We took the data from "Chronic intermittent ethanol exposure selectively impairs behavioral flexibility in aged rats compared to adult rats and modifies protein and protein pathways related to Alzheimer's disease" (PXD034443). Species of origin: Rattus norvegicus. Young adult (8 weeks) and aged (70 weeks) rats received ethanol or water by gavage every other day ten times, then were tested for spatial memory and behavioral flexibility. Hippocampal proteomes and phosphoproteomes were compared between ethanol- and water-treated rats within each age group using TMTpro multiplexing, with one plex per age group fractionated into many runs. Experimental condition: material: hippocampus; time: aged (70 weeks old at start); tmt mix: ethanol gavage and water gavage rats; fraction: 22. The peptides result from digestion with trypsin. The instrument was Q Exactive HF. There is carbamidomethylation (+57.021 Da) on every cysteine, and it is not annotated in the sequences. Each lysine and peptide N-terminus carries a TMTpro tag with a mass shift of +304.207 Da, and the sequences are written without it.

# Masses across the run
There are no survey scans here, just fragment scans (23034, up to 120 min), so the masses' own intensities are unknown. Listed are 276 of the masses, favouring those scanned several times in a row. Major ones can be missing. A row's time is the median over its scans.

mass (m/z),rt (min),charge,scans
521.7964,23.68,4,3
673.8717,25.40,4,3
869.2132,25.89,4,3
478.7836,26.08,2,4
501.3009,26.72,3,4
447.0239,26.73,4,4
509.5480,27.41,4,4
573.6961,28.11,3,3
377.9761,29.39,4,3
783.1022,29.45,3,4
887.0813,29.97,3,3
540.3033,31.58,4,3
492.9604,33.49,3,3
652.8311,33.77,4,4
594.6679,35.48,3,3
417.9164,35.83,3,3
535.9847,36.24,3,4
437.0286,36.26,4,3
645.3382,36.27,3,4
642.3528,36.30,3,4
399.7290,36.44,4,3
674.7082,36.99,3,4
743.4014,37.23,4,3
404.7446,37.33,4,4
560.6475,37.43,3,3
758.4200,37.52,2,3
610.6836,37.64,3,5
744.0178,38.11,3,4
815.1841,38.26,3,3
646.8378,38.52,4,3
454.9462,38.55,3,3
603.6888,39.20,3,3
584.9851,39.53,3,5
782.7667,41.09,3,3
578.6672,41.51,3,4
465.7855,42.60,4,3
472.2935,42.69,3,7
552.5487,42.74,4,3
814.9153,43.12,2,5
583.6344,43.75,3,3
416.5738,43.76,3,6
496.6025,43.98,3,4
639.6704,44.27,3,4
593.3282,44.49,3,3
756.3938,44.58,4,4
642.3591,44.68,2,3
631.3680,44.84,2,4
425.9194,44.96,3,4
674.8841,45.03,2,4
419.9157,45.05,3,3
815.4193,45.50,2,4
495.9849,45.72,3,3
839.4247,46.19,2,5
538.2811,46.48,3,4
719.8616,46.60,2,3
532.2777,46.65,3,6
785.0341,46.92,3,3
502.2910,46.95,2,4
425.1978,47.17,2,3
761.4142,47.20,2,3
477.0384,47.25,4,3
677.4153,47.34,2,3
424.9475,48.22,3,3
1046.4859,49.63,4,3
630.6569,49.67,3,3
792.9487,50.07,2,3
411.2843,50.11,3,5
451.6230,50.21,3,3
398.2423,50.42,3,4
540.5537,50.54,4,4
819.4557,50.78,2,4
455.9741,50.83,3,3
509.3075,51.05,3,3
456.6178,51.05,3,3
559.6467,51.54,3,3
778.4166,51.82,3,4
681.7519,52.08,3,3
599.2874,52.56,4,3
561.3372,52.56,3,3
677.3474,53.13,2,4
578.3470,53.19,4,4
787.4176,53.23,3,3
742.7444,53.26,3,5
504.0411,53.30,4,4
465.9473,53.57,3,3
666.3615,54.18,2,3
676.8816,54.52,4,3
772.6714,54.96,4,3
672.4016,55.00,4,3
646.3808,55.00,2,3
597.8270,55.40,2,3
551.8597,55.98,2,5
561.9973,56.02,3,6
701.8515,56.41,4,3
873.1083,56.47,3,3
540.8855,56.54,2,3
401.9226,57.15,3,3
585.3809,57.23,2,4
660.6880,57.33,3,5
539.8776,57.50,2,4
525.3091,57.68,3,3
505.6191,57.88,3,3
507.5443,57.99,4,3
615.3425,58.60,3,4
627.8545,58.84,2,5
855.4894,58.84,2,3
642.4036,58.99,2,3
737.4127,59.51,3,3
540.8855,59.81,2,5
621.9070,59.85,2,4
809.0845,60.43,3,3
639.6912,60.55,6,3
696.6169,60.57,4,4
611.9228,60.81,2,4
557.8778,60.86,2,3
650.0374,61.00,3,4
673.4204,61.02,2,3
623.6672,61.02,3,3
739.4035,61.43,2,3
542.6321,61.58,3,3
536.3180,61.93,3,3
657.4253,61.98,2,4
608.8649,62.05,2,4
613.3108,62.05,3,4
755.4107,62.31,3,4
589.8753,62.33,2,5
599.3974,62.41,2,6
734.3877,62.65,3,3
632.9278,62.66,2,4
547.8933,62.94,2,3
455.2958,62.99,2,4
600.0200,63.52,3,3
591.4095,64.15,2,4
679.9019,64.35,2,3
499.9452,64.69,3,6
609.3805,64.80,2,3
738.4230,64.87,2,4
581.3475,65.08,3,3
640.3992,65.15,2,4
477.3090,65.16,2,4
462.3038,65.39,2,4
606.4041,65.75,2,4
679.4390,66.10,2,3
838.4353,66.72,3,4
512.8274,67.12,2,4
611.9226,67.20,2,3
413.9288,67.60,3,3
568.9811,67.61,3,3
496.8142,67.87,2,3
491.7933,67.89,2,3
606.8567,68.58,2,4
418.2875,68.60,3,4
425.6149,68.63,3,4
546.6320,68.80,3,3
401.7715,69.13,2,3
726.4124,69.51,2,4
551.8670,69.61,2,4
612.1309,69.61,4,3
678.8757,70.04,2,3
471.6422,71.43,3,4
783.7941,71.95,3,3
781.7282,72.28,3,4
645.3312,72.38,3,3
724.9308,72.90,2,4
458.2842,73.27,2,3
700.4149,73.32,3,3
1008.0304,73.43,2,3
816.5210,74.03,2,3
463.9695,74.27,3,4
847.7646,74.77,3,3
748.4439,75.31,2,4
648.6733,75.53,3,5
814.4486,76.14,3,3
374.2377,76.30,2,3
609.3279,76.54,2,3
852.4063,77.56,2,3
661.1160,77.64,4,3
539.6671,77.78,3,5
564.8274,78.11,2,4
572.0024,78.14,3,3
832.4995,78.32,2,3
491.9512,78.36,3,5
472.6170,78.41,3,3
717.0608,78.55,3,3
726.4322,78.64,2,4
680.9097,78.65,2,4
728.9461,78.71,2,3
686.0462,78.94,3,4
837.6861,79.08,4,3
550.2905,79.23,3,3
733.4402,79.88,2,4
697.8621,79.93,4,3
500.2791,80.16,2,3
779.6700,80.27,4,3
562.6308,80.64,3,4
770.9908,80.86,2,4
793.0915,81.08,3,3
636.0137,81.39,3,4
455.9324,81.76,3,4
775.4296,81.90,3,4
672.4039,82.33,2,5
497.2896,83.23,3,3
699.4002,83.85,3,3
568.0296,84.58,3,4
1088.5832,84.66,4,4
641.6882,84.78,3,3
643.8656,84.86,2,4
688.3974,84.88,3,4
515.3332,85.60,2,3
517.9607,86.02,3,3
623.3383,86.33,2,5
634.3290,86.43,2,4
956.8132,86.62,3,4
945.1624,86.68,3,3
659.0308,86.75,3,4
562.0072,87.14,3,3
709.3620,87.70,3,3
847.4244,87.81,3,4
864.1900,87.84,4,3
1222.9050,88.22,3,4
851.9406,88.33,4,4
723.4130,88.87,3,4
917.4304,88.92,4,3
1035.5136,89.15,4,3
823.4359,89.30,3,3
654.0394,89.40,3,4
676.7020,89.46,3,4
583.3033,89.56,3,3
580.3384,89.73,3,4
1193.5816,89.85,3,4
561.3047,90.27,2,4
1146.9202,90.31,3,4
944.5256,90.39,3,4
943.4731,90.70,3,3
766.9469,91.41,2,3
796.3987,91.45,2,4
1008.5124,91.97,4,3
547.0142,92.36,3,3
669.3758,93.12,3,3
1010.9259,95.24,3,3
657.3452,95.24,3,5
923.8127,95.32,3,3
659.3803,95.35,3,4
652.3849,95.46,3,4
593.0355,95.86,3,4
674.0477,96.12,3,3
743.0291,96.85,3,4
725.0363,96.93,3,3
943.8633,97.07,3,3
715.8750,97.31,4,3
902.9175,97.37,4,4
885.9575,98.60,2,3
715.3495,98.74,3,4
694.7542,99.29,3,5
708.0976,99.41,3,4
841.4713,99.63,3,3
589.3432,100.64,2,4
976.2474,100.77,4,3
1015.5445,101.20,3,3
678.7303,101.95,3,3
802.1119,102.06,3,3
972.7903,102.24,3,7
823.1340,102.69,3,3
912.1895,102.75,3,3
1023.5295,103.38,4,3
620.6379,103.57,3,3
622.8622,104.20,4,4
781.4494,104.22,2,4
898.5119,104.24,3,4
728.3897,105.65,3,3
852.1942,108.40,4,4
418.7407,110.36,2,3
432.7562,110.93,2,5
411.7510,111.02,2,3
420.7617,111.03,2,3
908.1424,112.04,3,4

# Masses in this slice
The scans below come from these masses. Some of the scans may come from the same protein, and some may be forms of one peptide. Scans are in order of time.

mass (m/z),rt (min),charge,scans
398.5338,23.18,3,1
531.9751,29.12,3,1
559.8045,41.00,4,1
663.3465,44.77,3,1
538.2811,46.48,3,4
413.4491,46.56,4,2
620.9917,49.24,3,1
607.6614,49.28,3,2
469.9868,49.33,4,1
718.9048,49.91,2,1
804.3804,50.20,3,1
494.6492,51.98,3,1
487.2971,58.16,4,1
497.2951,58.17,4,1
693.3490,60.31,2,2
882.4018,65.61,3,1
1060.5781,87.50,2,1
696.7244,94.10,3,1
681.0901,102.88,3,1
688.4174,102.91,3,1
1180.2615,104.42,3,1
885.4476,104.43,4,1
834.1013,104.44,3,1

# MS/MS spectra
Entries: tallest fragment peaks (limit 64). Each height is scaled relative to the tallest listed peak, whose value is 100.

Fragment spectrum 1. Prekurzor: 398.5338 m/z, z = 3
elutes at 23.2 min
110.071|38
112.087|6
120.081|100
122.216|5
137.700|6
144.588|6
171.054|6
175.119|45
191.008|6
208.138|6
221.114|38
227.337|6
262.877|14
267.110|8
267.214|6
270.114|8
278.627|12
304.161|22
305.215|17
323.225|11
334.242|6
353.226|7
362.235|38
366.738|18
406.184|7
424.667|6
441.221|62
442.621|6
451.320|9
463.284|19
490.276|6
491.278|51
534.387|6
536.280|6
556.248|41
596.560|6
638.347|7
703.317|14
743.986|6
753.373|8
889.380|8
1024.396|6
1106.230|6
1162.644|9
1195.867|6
Fragment ions: 175.119 (y1 +R); 304.161 (y2 +E); 441.221 (y3 +H); 221.114 (y3(2+)); 556.248 (y4 +N(+0.98)); 278.627 (y4(2+)); 703.317 (y5 +F); 362.235 (b1 +G); 491.278 (b2 +E); 638.347 (b3 +F); 753.373 (b4 +N(+0.98)); 270.114 (y4-NH3(2+)); 334.242 (a1); 463.284 (a2); 267.110 (int(HE)); 110.071 (Imm-H); 112.087 (Imm-R-NH3); 120.081 (Imm-F); 305.215 (cleaved tag)
Leading candidate: GEFN(+0.98)HER
Confidence: near certain, 99%

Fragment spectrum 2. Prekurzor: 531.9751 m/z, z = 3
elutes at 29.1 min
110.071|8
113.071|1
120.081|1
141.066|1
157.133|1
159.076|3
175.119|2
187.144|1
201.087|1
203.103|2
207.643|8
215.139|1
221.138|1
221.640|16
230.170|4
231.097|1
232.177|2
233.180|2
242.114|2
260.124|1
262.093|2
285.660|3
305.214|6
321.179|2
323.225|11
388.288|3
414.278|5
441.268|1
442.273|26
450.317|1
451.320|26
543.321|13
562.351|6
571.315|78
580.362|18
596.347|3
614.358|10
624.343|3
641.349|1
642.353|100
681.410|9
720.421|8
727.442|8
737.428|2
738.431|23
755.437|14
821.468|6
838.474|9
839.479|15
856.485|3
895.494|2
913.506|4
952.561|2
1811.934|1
Fragment ions: 451.320 (y1 +K); 580.362 (y2 +E); 681.410 (y3 +T); 738.431 (y4 +G); 839.479 (y5 +T); 952.561 (y6 +L); 442.273 (b1 +H); 221.640 (b1(2+)); 571.315 (b2 +E); 642.353 (b3 +A); 755.437 (b4 +L); 856.485 (b5 +T); 913.506 (b6 +G); 562.351 (y2-H2O); 720.421 (y4-H2O); 821.468 (y5-H2O); 624.343 (b3-H2O); 737.428 (b4-H2O); 838.474 (b5-H2O); 895.494 (b6-H2O); 414.278 (a1); 543.321 (a2); 614.358 (a3); 727.442 (a4); 141.066 (int(TG-H2O)); 159.076 (int(TG)); 187.144 (int(LT-CO)); 201.087 (int(EA)); 203.103 (int(TE-CO)); 215.139 (int(LT)); 231.097 (int(TE)); 242.114 (int(TGT-H2O)); 260.124 (int(TGT)); 110.071 (Imm-H); 305.214 (cleaved tag)
Leading candidate: HEALTGTEK
Confidence: near certain, 99%

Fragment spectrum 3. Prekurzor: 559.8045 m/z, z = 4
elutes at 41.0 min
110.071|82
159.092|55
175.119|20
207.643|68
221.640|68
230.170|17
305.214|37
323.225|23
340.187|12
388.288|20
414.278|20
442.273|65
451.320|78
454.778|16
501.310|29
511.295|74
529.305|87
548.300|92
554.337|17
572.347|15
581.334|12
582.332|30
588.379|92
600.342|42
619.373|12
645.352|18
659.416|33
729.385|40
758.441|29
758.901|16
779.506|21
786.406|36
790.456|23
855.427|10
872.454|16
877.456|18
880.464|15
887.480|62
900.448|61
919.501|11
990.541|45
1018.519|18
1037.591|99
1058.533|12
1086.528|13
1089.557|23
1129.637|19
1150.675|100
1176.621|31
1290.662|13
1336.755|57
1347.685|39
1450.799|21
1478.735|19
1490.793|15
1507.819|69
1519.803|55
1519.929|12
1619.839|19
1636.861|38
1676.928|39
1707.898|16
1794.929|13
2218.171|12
Fragment ions: 175.119 (y1 +R); 779.506 (y4 +ATK); 454.778 (y5(2+) +E); 1037.591 (y6 +E); 1150.675 (y7 +I); 1336.755 (y8 +W); 1450.799 (y9 +N); 1507.819 (y10 +G); 1636.861 (y11 +E); 1707.898 (y12 +A); 1794.929 (y13 +S); 442.273 (b1 +H); 221.640 (b1(2+)); 529.305 (b2 +S); 600.342 (b3 +A); 729.385 (b4 +E); 786.406 (b5 +G); 900.448 (b6 +N); 1086.528 (b7 +W); 1490.793 (y10-NH3); 1619.839 (y11-NH3); 511.295 (b2-H2O); 582.332 (b3-H2O); 414.278 (a1); 501.310 (a2); 572.347 (a3); 872.454 (a6); 1058.533 (a7); 110.071 (Imm-H); 159.092 (Imm-W); 305.214 (cleaved tag)
Leading candidate: HSAEGNWIEEATKR
Confidence: near certain, 99%

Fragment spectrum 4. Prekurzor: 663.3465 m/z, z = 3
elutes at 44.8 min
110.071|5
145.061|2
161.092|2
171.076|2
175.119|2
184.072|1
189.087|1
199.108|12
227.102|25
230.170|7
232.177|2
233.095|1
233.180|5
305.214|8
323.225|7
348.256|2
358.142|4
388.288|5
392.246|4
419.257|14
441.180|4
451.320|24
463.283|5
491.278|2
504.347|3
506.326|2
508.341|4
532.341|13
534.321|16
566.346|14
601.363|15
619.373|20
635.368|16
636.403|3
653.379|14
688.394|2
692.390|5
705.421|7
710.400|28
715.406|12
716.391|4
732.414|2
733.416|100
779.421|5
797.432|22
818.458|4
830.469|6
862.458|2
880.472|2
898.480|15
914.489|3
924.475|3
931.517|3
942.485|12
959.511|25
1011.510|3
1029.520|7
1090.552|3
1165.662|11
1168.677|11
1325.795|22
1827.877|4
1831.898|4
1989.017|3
Fragment ions: 451.320 (y1 +K); 566.346 (y2 +D); 653.379 (y3 +S); 710.400 (y4 +G); 797.432 (y5 +S); 898.480 (y6 +T); 1029.520 (y7 +M); 419.257 (b1 +N); 532.341 (b2 +L); 619.373 (b3 +S); 733.416 (b4 +N); 830.469 (b5 +P); 959.511 (b6 +E); 1090.552 (b7 +M); 635.368 (y3-H2O); 692.390 (y4-H2O); 779.421 (y5-H2O); 880.472 (y6-H2O); 1011.510 (y7-H2O); 601.363 (b3-H2O); 715.406 (b4-H2O); 716.391 (b4-NH3); 942.485 (b6-NH3); 504.347 (a2); 705.421 (a4); 931.517 (a6); 145.061 (int(SG)); 161.092 (int(TS-CO)); 171.076 (int(TS-H2O)); 189.087 (int(TS)); 199.108 (int(PE-CO)); 227.102 (int(PE)); 233.095 (int(MT)); 358.142 (int(PEM)); 305.214 (cleaved tag)
Leading candidate: NLSNPEMTSGSDK
Confidence: near certain, 99%

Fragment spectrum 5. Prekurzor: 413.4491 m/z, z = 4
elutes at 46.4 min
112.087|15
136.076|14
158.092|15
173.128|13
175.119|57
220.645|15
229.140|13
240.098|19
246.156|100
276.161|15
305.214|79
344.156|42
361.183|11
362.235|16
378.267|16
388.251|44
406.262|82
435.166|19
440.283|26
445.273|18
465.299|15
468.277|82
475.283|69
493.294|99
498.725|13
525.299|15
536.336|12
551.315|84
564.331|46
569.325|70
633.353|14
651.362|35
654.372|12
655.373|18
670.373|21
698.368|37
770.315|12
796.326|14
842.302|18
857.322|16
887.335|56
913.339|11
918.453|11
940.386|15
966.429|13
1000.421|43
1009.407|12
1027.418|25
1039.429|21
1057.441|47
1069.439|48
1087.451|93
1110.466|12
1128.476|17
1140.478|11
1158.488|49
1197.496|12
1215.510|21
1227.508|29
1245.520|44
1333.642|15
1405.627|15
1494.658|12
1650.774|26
Fragment ions: 175.119 (y1 +R); 246.156 (y2 +A); 887.335 (y8); 1000.421 (y9 +I); 1087.451 (y10 +S); 1158.488 (y11 +A); 1245.520 (y12 +S); 406.262 (b1 +T); 493.294 (b2 +S); 564.331 (b3 +A); 651.362 (b4 +S); 1405.627 (b11); 158.092 (y1-NH3); 435.166 (y8-H2O(2+)); 1069.439 (y10-H2O); 1140.478 (y11-H2O); 1227.508 (y12-H2O); 475.283 (b2-H2O); 633.353 (b4-H2O); 378.267 (a1); 465.299 (a2); 536.336 (a3); 1650.774 (p); 112.087 (Imm-R-NH3); 305.214 (cleaved tag)
Leading candidate: TSASIGSLCADAR with a calcium ion in place of two protons (+37.947 Da); the site is not settled
Confidence: very likely, 90%

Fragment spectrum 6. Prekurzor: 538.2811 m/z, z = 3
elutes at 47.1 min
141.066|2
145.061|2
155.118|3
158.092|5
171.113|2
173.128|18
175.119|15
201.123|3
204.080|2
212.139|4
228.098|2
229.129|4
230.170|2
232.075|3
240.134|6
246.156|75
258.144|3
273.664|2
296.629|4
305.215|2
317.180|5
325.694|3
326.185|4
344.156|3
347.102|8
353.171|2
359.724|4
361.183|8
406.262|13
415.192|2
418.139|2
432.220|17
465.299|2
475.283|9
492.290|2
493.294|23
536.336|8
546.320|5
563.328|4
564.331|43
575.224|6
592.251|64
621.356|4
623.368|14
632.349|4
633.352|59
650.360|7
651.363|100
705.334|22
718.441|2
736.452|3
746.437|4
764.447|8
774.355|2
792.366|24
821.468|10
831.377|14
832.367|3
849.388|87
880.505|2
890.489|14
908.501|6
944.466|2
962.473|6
Compared with scan 5, this peptide measures about 37.95 Da lighter. Shared peaks include scan 5's b1, b2, b3, b4, y1 and y2. Shifted by that mass: scan 5's y8 to 849.388, y9 to 962.473.
Fragment ions: 175.119 (y1 +R); 246.156 (y2 +A); 361.183 (y3 +D); 432.220 (y4 +A); 592.251 (y5 +C); 296.629 (y5(2+)); 705.334 (y6 +L); 353.171 (y6(2+)); 792.366 (y7 +S); 849.388 (y8 +G); 962.473 (y9 +I); 406.262 (b1 +T); 493.294 (b2 +S); 564.331 (b3 +A); 651.363 (b4 +S); 764.447 (b5 +I); 821.468 (b6 +G); 908.501 (b7 +S); 158.092 (y1-NH3); 229.129 (y2-NH3); 344.156 (y3-NH3); 415.192 (y4-NH3); 575.224 (y5-NH3); 774.355 (y7-H2O); 831.377 (y8-H2O); 832.367 (y8-NH3); 944.466 (y9-H2O); 475.283 (b2-H2O); 546.320 (b3-H2O); 633.352 (b4-H2O); 746.437 (b5-H2O); 890.489 (b7-H2O); 465.299 (a2); 536.336 (a3); 623.368 (a4); 736.452 (a5); 880.505 (a7); 145.061 (int(GS)); 171.113 (int(IG)); 173.128 (int(SI-CO)); 201.123 (int(SI)); 204.080 (int(CA-CO)); 232.075 (int(CA)); 240.134 (int(SIG-H2O)); 258.144 (int(SIG)); 347.102 (int(CAD)); 418.139 (int(CADA)); 305.215 (cleaved tag)
Leading candidate: TSASIGSLCADAR
Confidence: near certain, 99%

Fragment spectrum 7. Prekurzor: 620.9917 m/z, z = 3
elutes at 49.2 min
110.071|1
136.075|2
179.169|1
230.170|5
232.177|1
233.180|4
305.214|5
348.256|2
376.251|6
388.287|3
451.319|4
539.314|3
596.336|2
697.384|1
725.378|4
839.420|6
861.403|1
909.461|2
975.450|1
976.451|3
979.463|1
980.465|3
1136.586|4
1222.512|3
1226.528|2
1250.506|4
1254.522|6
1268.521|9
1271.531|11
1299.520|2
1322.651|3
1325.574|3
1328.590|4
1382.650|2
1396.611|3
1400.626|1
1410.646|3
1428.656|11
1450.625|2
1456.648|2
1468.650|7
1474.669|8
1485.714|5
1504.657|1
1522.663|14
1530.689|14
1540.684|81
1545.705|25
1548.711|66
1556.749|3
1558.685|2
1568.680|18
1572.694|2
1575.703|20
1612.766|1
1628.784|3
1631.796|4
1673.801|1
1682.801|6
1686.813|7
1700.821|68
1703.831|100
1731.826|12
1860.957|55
Fragment ions: -
Leading candidate: none found

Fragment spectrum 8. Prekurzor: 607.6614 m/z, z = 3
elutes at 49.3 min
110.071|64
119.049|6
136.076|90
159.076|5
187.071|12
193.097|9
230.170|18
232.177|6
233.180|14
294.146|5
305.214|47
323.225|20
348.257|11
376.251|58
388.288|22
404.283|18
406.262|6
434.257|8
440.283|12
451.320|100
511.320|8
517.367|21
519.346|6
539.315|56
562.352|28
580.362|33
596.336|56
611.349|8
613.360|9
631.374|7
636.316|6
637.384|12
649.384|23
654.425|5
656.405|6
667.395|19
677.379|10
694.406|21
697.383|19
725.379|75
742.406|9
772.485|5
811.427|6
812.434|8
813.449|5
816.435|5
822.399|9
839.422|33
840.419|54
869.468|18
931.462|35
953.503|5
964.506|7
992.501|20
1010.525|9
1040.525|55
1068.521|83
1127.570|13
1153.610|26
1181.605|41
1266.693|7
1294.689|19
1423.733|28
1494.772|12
Fragment ions: 451.320 (y1 +K); 580.362 (y2 +E); 649.384 (y3 +S(-18.01)); 869.468 (y5 +GY); 376.251 (b1 +A); 539.315 (b2 +Y); 596.336 (b3 +G); 725.379 (b4 +E); 839.422 (b5 +N); 562.352 (y2-H2O); 631.374 (y3-H2O); 822.399 (b5-NH3); 992.501 (b7-NH3); 348.257 (a1); 511.320 (a2); 697.383 (a4); 811.427 (a5); 159.076 (int(GE-CO)); 187.071 (int(GE)); 136.076 (Imm-Y); 305.214 (cleaved tag)
Leading candidate: AYGENIGYS(-18.01)EK
Confidence: very likely, 85%

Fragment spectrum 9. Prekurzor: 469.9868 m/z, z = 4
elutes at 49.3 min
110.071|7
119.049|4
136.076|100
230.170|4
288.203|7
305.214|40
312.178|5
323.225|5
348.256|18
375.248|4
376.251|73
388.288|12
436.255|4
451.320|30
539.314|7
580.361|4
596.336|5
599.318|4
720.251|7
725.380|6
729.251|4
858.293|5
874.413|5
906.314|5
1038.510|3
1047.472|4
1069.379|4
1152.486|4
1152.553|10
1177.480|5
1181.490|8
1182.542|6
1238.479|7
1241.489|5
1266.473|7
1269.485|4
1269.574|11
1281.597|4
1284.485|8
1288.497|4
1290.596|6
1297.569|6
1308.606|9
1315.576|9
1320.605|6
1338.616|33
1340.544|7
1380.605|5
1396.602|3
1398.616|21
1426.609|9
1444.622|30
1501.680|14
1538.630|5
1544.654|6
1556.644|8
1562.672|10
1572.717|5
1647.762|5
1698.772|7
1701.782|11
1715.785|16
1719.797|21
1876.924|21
Fragment ions: -
Leading candidate: unknown

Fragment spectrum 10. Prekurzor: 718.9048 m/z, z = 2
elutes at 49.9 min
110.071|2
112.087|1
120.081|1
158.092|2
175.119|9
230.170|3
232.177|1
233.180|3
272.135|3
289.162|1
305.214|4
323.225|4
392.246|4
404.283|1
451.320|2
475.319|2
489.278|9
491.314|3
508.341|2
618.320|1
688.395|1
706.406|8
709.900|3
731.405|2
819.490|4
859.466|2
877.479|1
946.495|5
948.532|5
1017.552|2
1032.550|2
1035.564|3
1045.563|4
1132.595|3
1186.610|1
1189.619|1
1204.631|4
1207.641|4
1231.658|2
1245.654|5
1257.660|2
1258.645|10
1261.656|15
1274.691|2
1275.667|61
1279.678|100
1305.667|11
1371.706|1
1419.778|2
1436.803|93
Fragment ions: 175.119 (y1 +R); 289.162 (y2 +N); 489.278 (y4 +SL); 618.320 (y5 +E); 731.405 (y6 +L); 859.466 (y7 +Q); 946.495 (y8 +S); 1045.563 (y9 +V); 392.246 (b1 +S); 491.314 (b2 +V); 706.406 (b4 +SQ); 819.490 (b5 +L); 948.532 (b6 +E); 1035.564 (b7 +S); 158.092 (y1-NH3); 272.135 (y2-NH3); 688.395 (b4-H2O); 1017.552 (b7-H2O); 1245.654 (b9-NH3); 709.900 (p-H2O(2+)); 1436.803 (p); 112.087 (Imm-R-NH3); 305.214 (cleaved tag)
Leading candidate: SVSQLESLNR
Confidence: near certain, 99%

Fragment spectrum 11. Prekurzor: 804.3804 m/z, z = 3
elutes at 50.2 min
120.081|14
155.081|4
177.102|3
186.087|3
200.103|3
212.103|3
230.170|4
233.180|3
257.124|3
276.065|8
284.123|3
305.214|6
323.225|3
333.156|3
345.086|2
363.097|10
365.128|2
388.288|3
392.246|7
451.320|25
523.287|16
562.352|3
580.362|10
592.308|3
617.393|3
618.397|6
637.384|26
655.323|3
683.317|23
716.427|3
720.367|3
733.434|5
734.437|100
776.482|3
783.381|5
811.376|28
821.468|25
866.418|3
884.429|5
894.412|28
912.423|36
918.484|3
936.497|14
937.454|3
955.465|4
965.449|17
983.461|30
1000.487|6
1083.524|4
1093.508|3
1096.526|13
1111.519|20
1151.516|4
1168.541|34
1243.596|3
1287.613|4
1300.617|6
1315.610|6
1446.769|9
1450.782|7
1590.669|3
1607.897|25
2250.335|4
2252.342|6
Fragment ions: 451.320 (y1 +K); 580.362 (y2 +E); 637.384 (y3 +G); 734.437 (y4 +P); 821.468 (y5 +S); 936.497 (y6 +D); 1096.526 (y7 +C); 1243.596 (y8 +F); 1300.617 (y9 +G); 392.246 (b1 +S); 523.287 (b2 +M); 683.317 (b3 +C); 811.376 (b4 +Q); 912.423 (b5 +T); 983.461 (b6 +A); 1111.519 (b7 +Q); 1168.541 (b8 +G); 1315.610 (b9 +F); 1590.669 (b11 +CD); 562.352 (y2-H2O); 716.427 (y4-H2O); 918.484 (y6-H2O); 894.412 (b5-H2O); 965.449 (b6-H2O); 1093.508 (b7-H2O); 1151.516 (b8-NH3); 655.323 (a3); 783.381 (a4); 884.429 (a5); 955.465 (a6); 1083.524 (a7); 1287.613 (a9); 155.081 (int(PG)); 186.087 (int(QG)); 200.103 (int(AQ)); 257.124 (int(AQG)); 276.065 (int(CD)); 284.123 (int(PGE)); 333.156 (int(QGF)); 345.086 (int(CDS-H2O)); 363.097 (int(CDS)); 365.128 (int(GFC)); 120.081 (Imm-F); 305.214 (cleaved tag)
Leading candidate: SMCQTAQGFCDSPGEK
Confidence: near certain, 99%

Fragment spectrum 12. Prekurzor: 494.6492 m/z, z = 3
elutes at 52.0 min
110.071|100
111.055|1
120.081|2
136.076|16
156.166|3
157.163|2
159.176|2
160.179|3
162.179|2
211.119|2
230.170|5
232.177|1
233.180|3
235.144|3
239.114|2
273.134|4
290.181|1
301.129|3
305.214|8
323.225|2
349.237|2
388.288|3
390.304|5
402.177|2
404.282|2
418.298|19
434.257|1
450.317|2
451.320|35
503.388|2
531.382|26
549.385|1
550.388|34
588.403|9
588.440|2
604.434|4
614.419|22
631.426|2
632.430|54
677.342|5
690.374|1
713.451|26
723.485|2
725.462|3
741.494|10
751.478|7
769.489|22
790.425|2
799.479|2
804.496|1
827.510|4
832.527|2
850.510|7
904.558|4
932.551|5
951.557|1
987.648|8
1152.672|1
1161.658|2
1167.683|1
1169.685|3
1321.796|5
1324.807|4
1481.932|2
Fragment ions: 451.320 (y1 +K); 550.388 (y2 +V); 713.451 (y3 +Y); 850.510 (y4 +H); 951.557 (y5 +T); 418.298 (b1 +L); 531.382 (b2 +L); 632.430 (b3 +T); 769.489 (b4 +H); 932.551 (b5 +Y); 614.419 (b3-H2O); 751.478 (b4-H2O); 390.304 (a1); 503.388 (a2); 604.434 (a3); 741.494 (a4); 904.558 (a5); 1481.932 (p); 211.119 (int(TH-CO)); 239.114 (int(TH)); 273.134 (int(HY-CO)); 301.129 (int(HY)); 402.177 (int(THY)); 110.071 (Imm-H); 136.076 (Imm-Y); 305.214 (cleaved tag)
Leading candidate: LLTHYVK
Confidence: near certain, 99%

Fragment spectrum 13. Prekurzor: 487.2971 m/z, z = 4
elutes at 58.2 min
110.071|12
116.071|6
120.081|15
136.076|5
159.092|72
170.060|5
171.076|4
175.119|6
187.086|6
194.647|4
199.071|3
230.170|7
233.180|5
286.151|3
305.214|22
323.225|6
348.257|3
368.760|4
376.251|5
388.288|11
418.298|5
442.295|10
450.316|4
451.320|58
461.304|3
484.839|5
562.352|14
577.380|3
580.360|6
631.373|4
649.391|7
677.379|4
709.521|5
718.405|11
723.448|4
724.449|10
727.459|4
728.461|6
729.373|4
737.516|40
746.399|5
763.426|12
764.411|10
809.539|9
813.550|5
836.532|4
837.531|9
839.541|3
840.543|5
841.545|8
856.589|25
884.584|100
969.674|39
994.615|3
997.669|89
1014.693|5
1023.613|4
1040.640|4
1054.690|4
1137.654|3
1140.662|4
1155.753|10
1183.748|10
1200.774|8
Fragment ions: 451.320 (y1 +K); 580.360 (y2 +E); 763.426 (y4 +NS(-18.01)); 737.516 (b1 +K); 884.584 (b2 +F); 997.669 (b3 +I); 1183.748 (b4 +W); 562.352 (y2-H2O); 631.373 (y3-H2O); 746.399 (y4-NH3); 709.521 (a1); 856.589 (a2); 969.674 (a3); 1155.753 (a4); 649.391 (p(3+)); 171.076 (int(S(-18.01)E-CO)); 199.071 (int(S(-18.01)E)); 120.081 (Imm-F); 159.092 (Imm-W); 305.214 (cleaved tag)
Leading candidate: KFIWNS(-18.01)EK
Confidence: likely, 80%
Runners-up: KFIWNSE(-18.01)K (long shot, 10%)

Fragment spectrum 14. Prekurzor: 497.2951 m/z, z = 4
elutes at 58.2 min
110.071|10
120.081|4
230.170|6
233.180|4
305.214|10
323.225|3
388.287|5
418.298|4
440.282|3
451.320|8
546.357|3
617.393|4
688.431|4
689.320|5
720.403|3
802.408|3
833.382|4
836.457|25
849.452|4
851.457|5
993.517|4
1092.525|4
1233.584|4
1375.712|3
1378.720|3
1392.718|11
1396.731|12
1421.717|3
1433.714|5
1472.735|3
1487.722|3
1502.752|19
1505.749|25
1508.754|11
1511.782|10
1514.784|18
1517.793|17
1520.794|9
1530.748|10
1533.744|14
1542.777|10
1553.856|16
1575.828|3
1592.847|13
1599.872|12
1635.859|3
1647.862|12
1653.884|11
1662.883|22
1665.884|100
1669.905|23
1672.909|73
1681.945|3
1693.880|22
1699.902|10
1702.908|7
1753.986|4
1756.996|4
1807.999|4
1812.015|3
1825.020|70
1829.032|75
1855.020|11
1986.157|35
Fragment ions: -
Leading candidate: no reliable match

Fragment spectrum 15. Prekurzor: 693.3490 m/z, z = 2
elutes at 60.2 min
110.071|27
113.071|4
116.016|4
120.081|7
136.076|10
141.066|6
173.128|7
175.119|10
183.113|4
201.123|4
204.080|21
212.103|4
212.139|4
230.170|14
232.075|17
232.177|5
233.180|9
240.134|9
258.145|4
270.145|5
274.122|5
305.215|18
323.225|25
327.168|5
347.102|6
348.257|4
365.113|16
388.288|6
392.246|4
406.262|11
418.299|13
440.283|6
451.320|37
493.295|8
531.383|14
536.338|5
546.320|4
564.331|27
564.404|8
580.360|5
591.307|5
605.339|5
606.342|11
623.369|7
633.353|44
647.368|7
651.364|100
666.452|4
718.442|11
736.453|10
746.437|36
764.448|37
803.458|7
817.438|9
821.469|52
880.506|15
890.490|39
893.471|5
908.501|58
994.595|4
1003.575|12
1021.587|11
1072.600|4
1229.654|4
Against scan 6, this peptide measures about 227.14 Da lighter. Shared peaks include scan 6's b1, b2, b3, b4, b5, b6 and b7. Shifted by that mass: scan 6's y5 to 365.113 (y3 here).
Fragment ions: 365.113 (y3 +CAD); 406.262 (b1 +T); 493.295 (b2 +S); 564.331 (b3 +A); 651.364 (b4 +S); 764.448 (b5 +I); 821.469 (b6 +G); 908.501 (b7 +S); 1021.587 (b8 +L); 347.102 (y3-H2O); 546.320 (b3-H2O); 633.353 (b4-H2O); 746.437 (b5-H2O); 803.458 (b6-H2O); 890.490 (b7-H2O); 1003.575 (b8-H2O); 536.338 (a3); 623.369 (a4); 736.453 (a5); 880.506 (a7); 173.128 (int(SI-CO)); 183.113 (int(SI-H2O)); 201.123 (int(SI)); 204.080 (int(CA-CO)); 232.075 (int(CA)); 240.134 (int(SIG-H2O)); 258.145 (int(SIG)); 274.122 (int(LC)); 305.215 (cleaved tag)
Leading candidate: TSASIGSLCAD
Confidence: near certain, 99%

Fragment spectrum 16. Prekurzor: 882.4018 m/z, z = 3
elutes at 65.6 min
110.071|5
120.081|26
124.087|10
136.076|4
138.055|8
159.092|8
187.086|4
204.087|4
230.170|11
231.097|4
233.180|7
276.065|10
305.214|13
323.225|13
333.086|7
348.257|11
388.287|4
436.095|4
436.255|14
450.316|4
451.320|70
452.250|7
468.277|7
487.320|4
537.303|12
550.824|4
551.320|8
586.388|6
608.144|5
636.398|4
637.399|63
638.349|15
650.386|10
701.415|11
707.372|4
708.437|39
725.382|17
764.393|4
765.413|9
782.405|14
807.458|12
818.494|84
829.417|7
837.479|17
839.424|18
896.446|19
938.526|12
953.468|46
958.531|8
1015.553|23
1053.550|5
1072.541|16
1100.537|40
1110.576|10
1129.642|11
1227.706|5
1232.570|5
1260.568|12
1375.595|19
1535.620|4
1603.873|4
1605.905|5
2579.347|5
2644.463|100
Fragment ions: 451.320 (y1 +K); 637.399 (y2 +W); 708.437 (y3 +A); 837.479 (y4 +E); 938.526 (y5 +T); 1053.550 (y6 +D); 1110.576 (y7 +G); 436.255 (b1 +M); 537.303 (b2 +T); 638.349 (b3 +T); 725.382 (b4 +S); 782.405 (b5 +G); 839.424 (b6 +G); 896.446 (b7 +G); 953.468 (b8 +G); 1100.537 (b9 +F); 1260.568 (b10 +C); 1375.595 (b11 +D); 1535.620 (b12 +C); 707.372 (b4-H2O); 764.393 (b5-H2O); 1072.541 (a9); 1232.570 (a10); 231.097 (int(TE)); 276.065 (int(CD)); 333.086 (int(DCG)); 436.095 (int(CDC)); 120.081 (Imm-F); 159.092 (Imm-W); 305.214 (cleaved tag)
Leading candidate: MTTSGGGGFCDCGDTEAWK
Confidence: near certain, 99%

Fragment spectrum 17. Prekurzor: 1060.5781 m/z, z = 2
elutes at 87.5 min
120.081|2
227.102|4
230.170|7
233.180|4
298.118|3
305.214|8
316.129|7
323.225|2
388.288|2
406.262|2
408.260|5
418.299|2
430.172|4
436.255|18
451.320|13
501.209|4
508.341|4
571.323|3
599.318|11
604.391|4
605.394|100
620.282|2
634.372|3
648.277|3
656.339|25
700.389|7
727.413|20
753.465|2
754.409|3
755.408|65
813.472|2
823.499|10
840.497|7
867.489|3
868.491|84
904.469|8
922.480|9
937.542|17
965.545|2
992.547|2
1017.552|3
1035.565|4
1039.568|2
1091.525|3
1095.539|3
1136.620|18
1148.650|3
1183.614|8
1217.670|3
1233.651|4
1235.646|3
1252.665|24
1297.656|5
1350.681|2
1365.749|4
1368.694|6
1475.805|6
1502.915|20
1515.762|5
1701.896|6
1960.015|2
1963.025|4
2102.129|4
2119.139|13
Fragment ions: 451.320 (y1 +K); 508.341 (y2 +G); 605.394 (y3 +P); 823.499 (y5 +AF); 937.542 (y6 +N); 1252.665 (y8 +PW(+31.99)); 1365.749 (y9 +L); 436.255 (b1 +M); 599.318 (b2 +Y); 656.339 (b3 +G); 755.408 (b4 +V); 868.491 (b5 +L); 965.545 (b6 +P); 1183.614 (b7 +W(+31.99)); 1297.656 (b8 +N); 1368.694 (b9 +A); 1515.762 (b10 +F); 1235.646 (y8-NH3); 1350.681 (b9-H2O); 408.260 (a1); 571.323 (a2); 727.413 (a4); 840.497 (a5); 316.129 (int(PW(+31.99))); 430.172 (int(PW(+31.99)N)); 501.209 (int(PW(+31.99)NA)); 648.277 (int(PW(+31.99)NAF)); 120.081 (Imm-F); 305.214 (cleaved tag)
Leading candidate: MYGVLPW(+31.99)NAFPGK
Confidence: very likely, 90%

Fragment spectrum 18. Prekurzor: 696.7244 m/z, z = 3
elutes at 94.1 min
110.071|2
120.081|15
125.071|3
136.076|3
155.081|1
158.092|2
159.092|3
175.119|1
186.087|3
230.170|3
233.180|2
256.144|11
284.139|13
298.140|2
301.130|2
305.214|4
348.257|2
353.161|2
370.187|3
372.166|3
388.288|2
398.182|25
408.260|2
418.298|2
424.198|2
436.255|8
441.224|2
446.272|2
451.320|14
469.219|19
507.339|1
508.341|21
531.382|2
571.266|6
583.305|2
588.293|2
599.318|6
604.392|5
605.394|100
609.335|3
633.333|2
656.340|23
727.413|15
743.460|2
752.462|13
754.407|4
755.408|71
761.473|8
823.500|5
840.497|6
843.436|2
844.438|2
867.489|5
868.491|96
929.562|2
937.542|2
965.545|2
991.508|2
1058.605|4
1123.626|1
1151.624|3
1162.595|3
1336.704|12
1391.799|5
Against scan 17, this peptide measures about 31.99 Da lighter. Recurring here: that scan's b4, b5, b6, y1, y2, y3, y5 and y6. Moved by the same mass: that scan's b7 to 1151.624, b9 to 1336.704.
Fragment ions: 451.320 (y1 +K); 508.341 (y2 +G); 605.394 (y3 +P); 752.462 (y4 +F); 823.500 (y5 +A); 937.542 (y6 +N); 1123.626 (y7 +W); 436.255 (b1 +M); 599.318 (b2 +Y); 656.340 (b3 +G); 755.408 (b4 +V); 868.491 (b5 +L); 965.545 (b6 +P); 1151.624 (b7 +W); 1336.704 (b9 +NA); 408.260 (a1); 727.413 (a4); 840.497 (a5); 155.081 (int(PG)); 158.092 (int(NA-CO)); 186.087 (int(NA)); 256.144 (int(PW-CO)); 284.139 (int(PW)); 301.130 (int(WN)); 372.166 (int(WNA)); 398.182 (int(PWN)); 469.219 (int(PWNA)); 120.081 (Imm-F); 136.076 (Imm-Y); 159.092 (Imm-W); 305.214 (cleaved tag)
Leading candidate: MYGVLPWNAFPGK
Confidence: near certain, 99%

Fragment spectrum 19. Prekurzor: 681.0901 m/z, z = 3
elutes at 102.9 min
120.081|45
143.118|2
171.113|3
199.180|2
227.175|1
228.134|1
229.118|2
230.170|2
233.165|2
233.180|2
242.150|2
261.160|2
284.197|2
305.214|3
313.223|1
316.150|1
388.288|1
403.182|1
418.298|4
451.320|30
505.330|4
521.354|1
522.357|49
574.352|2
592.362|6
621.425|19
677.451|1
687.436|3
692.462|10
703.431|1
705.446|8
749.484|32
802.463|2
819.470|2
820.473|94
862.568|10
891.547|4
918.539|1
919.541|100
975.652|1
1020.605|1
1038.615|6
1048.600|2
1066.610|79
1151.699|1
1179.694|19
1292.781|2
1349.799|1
Fragment ions: 451.320 (y1 +K); 522.357 (y2 +A); 621.425 (y3 +V); 692.462 (y4 +A); 749.484 (y5 +G); 862.568 (y6 +I); 975.652 (y7 +I); 418.298 (b1 +L); 505.330 (b2 +S); 592.362 (b3 +S); 705.446 (b4 +L); 820.473 (b5 +D); 919.541 (b6 +V); 1066.610 (b7 +F); 1179.694 (b8 +I); 1292.781 (b9 +I); 1349.799 (b10 +G); 574.352 (b3-H2O); 687.436 (b4-H2O); 802.463 (b5-H2O); 1048.600 (b7-H2O); 677.451 (a4); 891.547 (a6); 1038.615 (a7); 1151.699 (a8); 143.118 (int(IG-CO)); 171.113 (int(IG)); 199.180 (int(II-CO)); 227.175 (int(II)); 228.134 (int(GAV)); 229.118 (int(LD)); 233.165 (int(FI-CO)); 242.150 (int(IGA)); 261.160 (int(FI)); 284.197 (int(IIG)); 316.150 (int(SLD)); 403.182 (int(SSLD)); 120.081 (Imm-F); 305.214 (cleaved tag)
Leading candidate: LSSLDVFIIGAVAK
Confidence: near certain, 99%

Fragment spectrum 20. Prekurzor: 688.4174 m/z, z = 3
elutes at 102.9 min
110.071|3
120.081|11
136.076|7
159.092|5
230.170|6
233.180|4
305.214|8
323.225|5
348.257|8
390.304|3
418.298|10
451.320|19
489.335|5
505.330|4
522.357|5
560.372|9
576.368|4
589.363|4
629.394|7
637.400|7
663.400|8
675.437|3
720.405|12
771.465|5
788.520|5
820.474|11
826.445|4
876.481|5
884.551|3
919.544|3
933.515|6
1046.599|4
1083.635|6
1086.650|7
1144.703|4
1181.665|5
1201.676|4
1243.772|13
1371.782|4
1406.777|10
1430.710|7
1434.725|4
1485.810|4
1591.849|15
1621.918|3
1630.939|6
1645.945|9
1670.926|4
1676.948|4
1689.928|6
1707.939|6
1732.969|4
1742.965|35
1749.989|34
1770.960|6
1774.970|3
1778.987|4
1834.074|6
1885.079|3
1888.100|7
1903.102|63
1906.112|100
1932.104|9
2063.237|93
Fragment ions: -
Leading candidate: unknown

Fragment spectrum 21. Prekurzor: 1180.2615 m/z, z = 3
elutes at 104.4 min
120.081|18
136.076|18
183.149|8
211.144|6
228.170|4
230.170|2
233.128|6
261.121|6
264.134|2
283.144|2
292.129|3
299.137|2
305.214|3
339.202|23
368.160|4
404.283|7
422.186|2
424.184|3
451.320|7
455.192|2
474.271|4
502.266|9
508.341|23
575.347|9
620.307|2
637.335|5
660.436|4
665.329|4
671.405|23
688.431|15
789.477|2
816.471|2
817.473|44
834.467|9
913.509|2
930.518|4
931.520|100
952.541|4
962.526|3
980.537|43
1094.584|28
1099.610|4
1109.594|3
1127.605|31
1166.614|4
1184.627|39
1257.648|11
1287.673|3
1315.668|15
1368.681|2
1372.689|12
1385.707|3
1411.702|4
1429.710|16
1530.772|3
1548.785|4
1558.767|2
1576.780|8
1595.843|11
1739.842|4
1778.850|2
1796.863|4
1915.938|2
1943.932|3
Fragment ions: 451.320 (y1 +K); 508.341 (y2 +G); 671.405 (y3 +Y); 834.467 (y4 +Y); 931.520 (y5 +P); 1094.584 (y6 +Y); 1257.648 (y7 +Y); 1385.707 (y8 +Q); 1595.843 (y10 +PL); 404.283 (b1 +V); 575.347 (b3 +GN); 688.431 (b4 +I); 817.473 (b5 +E); 980.537 (b6 +Y); 1127.605 (b7 +F); 1184.627 (b8 +G); 1315.668 (b9 +M); 1372.689 (b10 +G); 1429.710 (b11 +G); 1576.780 (b12 +F); 1739.842 (b13 +Y); 1796.863 (b14 +G); 1943.932 (b15 +F); 1368.681 (y8-NH3); 962.526 (b6-H2O); 1109.594 (b7-H2O); 1166.614 (b8-H2O); 1411.702 (b11-H2O); 1558.767 (b12-H2O); 1778.850 (b14-H2O); 660.436 (a4); 789.477 (a5); 952.541 (a6); 1099.610 (a7); 1287.673 (a9); 1548.785 (a12); 1915.938 (a15); 183.149 (int(PL-CO)); 211.144 (int(PL)); 233.128 (int(YP-CO)); 261.121 (int(YP)); 264.134 (int(QY-CO)); 292.129 (int(QY)); 339.202 (int(PLQ)); 368.160 (int(YFG)); 424.184 (int(YYP)); 455.192 (int(QYY)); 502.266 (int(PLQY)); 665.329 (int(PLQYY)); 120.081 (Imm-F); 136.076 (Imm-Y); 305.214 (cleaved tag)
Leading candidate: VGNIEYFGMGGFYGFPLQYYPYYGK
Confidence: near certain, 99%

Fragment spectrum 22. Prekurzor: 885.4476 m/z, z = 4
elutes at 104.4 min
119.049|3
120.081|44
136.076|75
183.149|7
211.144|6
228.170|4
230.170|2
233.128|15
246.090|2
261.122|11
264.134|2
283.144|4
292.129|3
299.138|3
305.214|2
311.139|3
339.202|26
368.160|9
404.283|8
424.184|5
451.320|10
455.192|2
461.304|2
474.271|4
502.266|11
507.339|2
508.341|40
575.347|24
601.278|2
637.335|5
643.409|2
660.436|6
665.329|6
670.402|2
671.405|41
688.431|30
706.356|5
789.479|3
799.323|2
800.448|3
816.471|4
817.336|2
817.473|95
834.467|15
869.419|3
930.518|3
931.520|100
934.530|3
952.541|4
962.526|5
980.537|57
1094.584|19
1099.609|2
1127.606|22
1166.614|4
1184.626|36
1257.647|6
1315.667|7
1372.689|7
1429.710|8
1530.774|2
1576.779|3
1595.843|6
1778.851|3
The same neutral mass as scan 21, at another charge and at about the same time. Recurring here: that scan's y1, y2, y3, y4, y5, y6, y7 and y10.
Fragment ions: 451.320 (y1 +K); 508.341 (y2 +G); 671.405 (y3 +Y); 834.467 (y4 +Y); 931.520 (y5 +P); 1094.584 (y6 +Y); 1257.647 (y7 +Y); 1595.843 (y10 +PLQ); 404.283 (b1 +V); 461.304 (b2 +G); 575.347 (b3 +N); 688.431 (b4 +I); 817.473 (b5 +E); 980.537 (b6 +Y); 1127.606 (b7 +F); 1184.626 (b8 +G); 1315.667 (b9 +M); 1372.689 (b10 +G); 1429.710 (b11 +G); 1576.779 (b12 +F); 800.448 (b5-NH3); 962.526 (b6-H2O); 1166.614 (b8-H2O); 1778.851 (b14-H2O); 660.436 (a4); 789.479 (a5); 952.541 (a6); 1099.609 (a7); 183.149 (int(PL-CO)); 211.144 (int(PL)); 233.128 (int(YP-CO)); 246.090 (int(GMG)); 261.122 (int(YP)); 264.134 (int(QY-CO)); 283.144 (int(YF-CO)); 292.129 (int(QY)); 311.139 (int(YF)); 339.202 (int(PLQ)); 368.160 (int(YFG)); 424.184 (int(YYP)); 455.192 (int(QYY)); 502.266 (int(PLQY)); 665.329 (int(PLQYY)); 120.081 (Imm-F); 136.076 (Imm-Y); 305.214 (cleaved tag)
Leading candidate: VGNIEYFGMGGFYGFPLQYYPYYGK
Confidence: near certain, 99%

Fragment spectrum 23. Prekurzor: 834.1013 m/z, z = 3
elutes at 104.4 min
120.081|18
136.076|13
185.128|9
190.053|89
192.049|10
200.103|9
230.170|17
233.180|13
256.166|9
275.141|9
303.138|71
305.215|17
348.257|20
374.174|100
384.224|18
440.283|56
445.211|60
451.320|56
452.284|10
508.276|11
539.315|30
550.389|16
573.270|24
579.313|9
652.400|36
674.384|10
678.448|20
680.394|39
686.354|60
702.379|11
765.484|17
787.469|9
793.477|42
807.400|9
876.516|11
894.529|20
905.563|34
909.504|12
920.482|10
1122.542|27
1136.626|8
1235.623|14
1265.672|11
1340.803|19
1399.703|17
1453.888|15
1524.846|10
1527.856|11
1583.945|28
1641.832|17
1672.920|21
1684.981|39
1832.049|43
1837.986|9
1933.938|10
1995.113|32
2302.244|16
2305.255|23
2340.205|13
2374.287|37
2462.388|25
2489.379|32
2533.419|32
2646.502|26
Fragment ions: 807.400 (y7); 920.482 (y8 +L); 1122.542 (y10 +SD); 1235.623 (y11 +I); 452.284 (b1 +F); 680.394 (b3 +ID); 793.477 (b4 +I); 894.529 (b5 +T); 1136.626 (b7 +NQ); 1265.672 (b8 +E); 876.516 (b5-H2O); 652.400 (a3); 765.484 (a4); 120.081 (Imm-F); 305.215 (cleaved tag)
Leading candidate: FIDITNQEISDLEEIGFGR
Confidence: near certain, 99%

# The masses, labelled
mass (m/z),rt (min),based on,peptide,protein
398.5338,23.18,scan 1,GEFN(+0.98)HER,Atp1b1
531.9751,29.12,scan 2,HEALTGTEK,Plp1
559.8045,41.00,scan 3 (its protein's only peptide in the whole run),HSAEGNWIEEATKR,Dnal1 (rests on one peptide)
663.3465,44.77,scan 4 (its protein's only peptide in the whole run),NLSNPEMTSGSDK,Nkrf (rests on one peptide)
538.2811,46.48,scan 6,TSASIGSLCADAR,Plp1
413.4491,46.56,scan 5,"TSASIGSLCADAR plus a calcium ion in place of two protons (+37.947 Da), site not determined",Plp1
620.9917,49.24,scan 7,unknown,-
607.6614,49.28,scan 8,AYGENIGYS(-18.01)EK,Atp1b1
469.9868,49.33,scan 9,unknown,-
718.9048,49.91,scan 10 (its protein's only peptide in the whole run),SVSQLESLNR,Rock1 (rests on one peptide)
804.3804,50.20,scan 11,SMCQTAQGFCDSPGEK,Vps51
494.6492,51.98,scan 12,LLTHYVK,Vps51
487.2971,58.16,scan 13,KFIWNS(-18.01)EK (site uncertain),Atp1b1
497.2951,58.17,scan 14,unknown,-
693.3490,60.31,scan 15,TSASIGSLCAD,Plp1
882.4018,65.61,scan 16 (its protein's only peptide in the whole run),MTTSGGGGFCDCGDTEAWK,Ubr2 (rests on one peptide)
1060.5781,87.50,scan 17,MYGVLPW(+31.99)NAFPGK,Plp1
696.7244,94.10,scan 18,MYGVLPWNAFPGK,Plp1
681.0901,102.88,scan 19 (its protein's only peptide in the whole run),LSSLDVFIIGAVAK,Slc25a17 (rests on one peptide)
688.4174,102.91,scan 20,unknown,-
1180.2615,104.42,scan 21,VGNIEYFGMGGFYGFPLQYYPYYGK,Atp1b1
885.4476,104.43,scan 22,VGNIEYFGMGGFYGFPLQYYPYYGK,Atp1b1
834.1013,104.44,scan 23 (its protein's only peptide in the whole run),FIDITNQEISDLEEIGFGR,Crybg3 (rests on one peptide)

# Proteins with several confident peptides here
- Scans 1, 8, 13, 21 and 22: 4 peptides of Sodium/potassium-transporting ATPase subunit beta-1 (Atp1b1, P07340). These scans cover residues 14-21, 137-143, 225-249 and 279-289 of its 304 residues.
- Scans 2, 5, 6, 15, 17 and 18: 4 peptides of Myelin proteolipid protein (Plp1, P60203). These scans cover residues 37-45 and 193-218 of its 277 residues.
- Scans 11 and 12: 2 peptides of Vacuolar protein sorting-associated protein 51 homolog (Vps51, A6HZC7). These scans cover residues 500-515 and 575-581 of its 782 residues.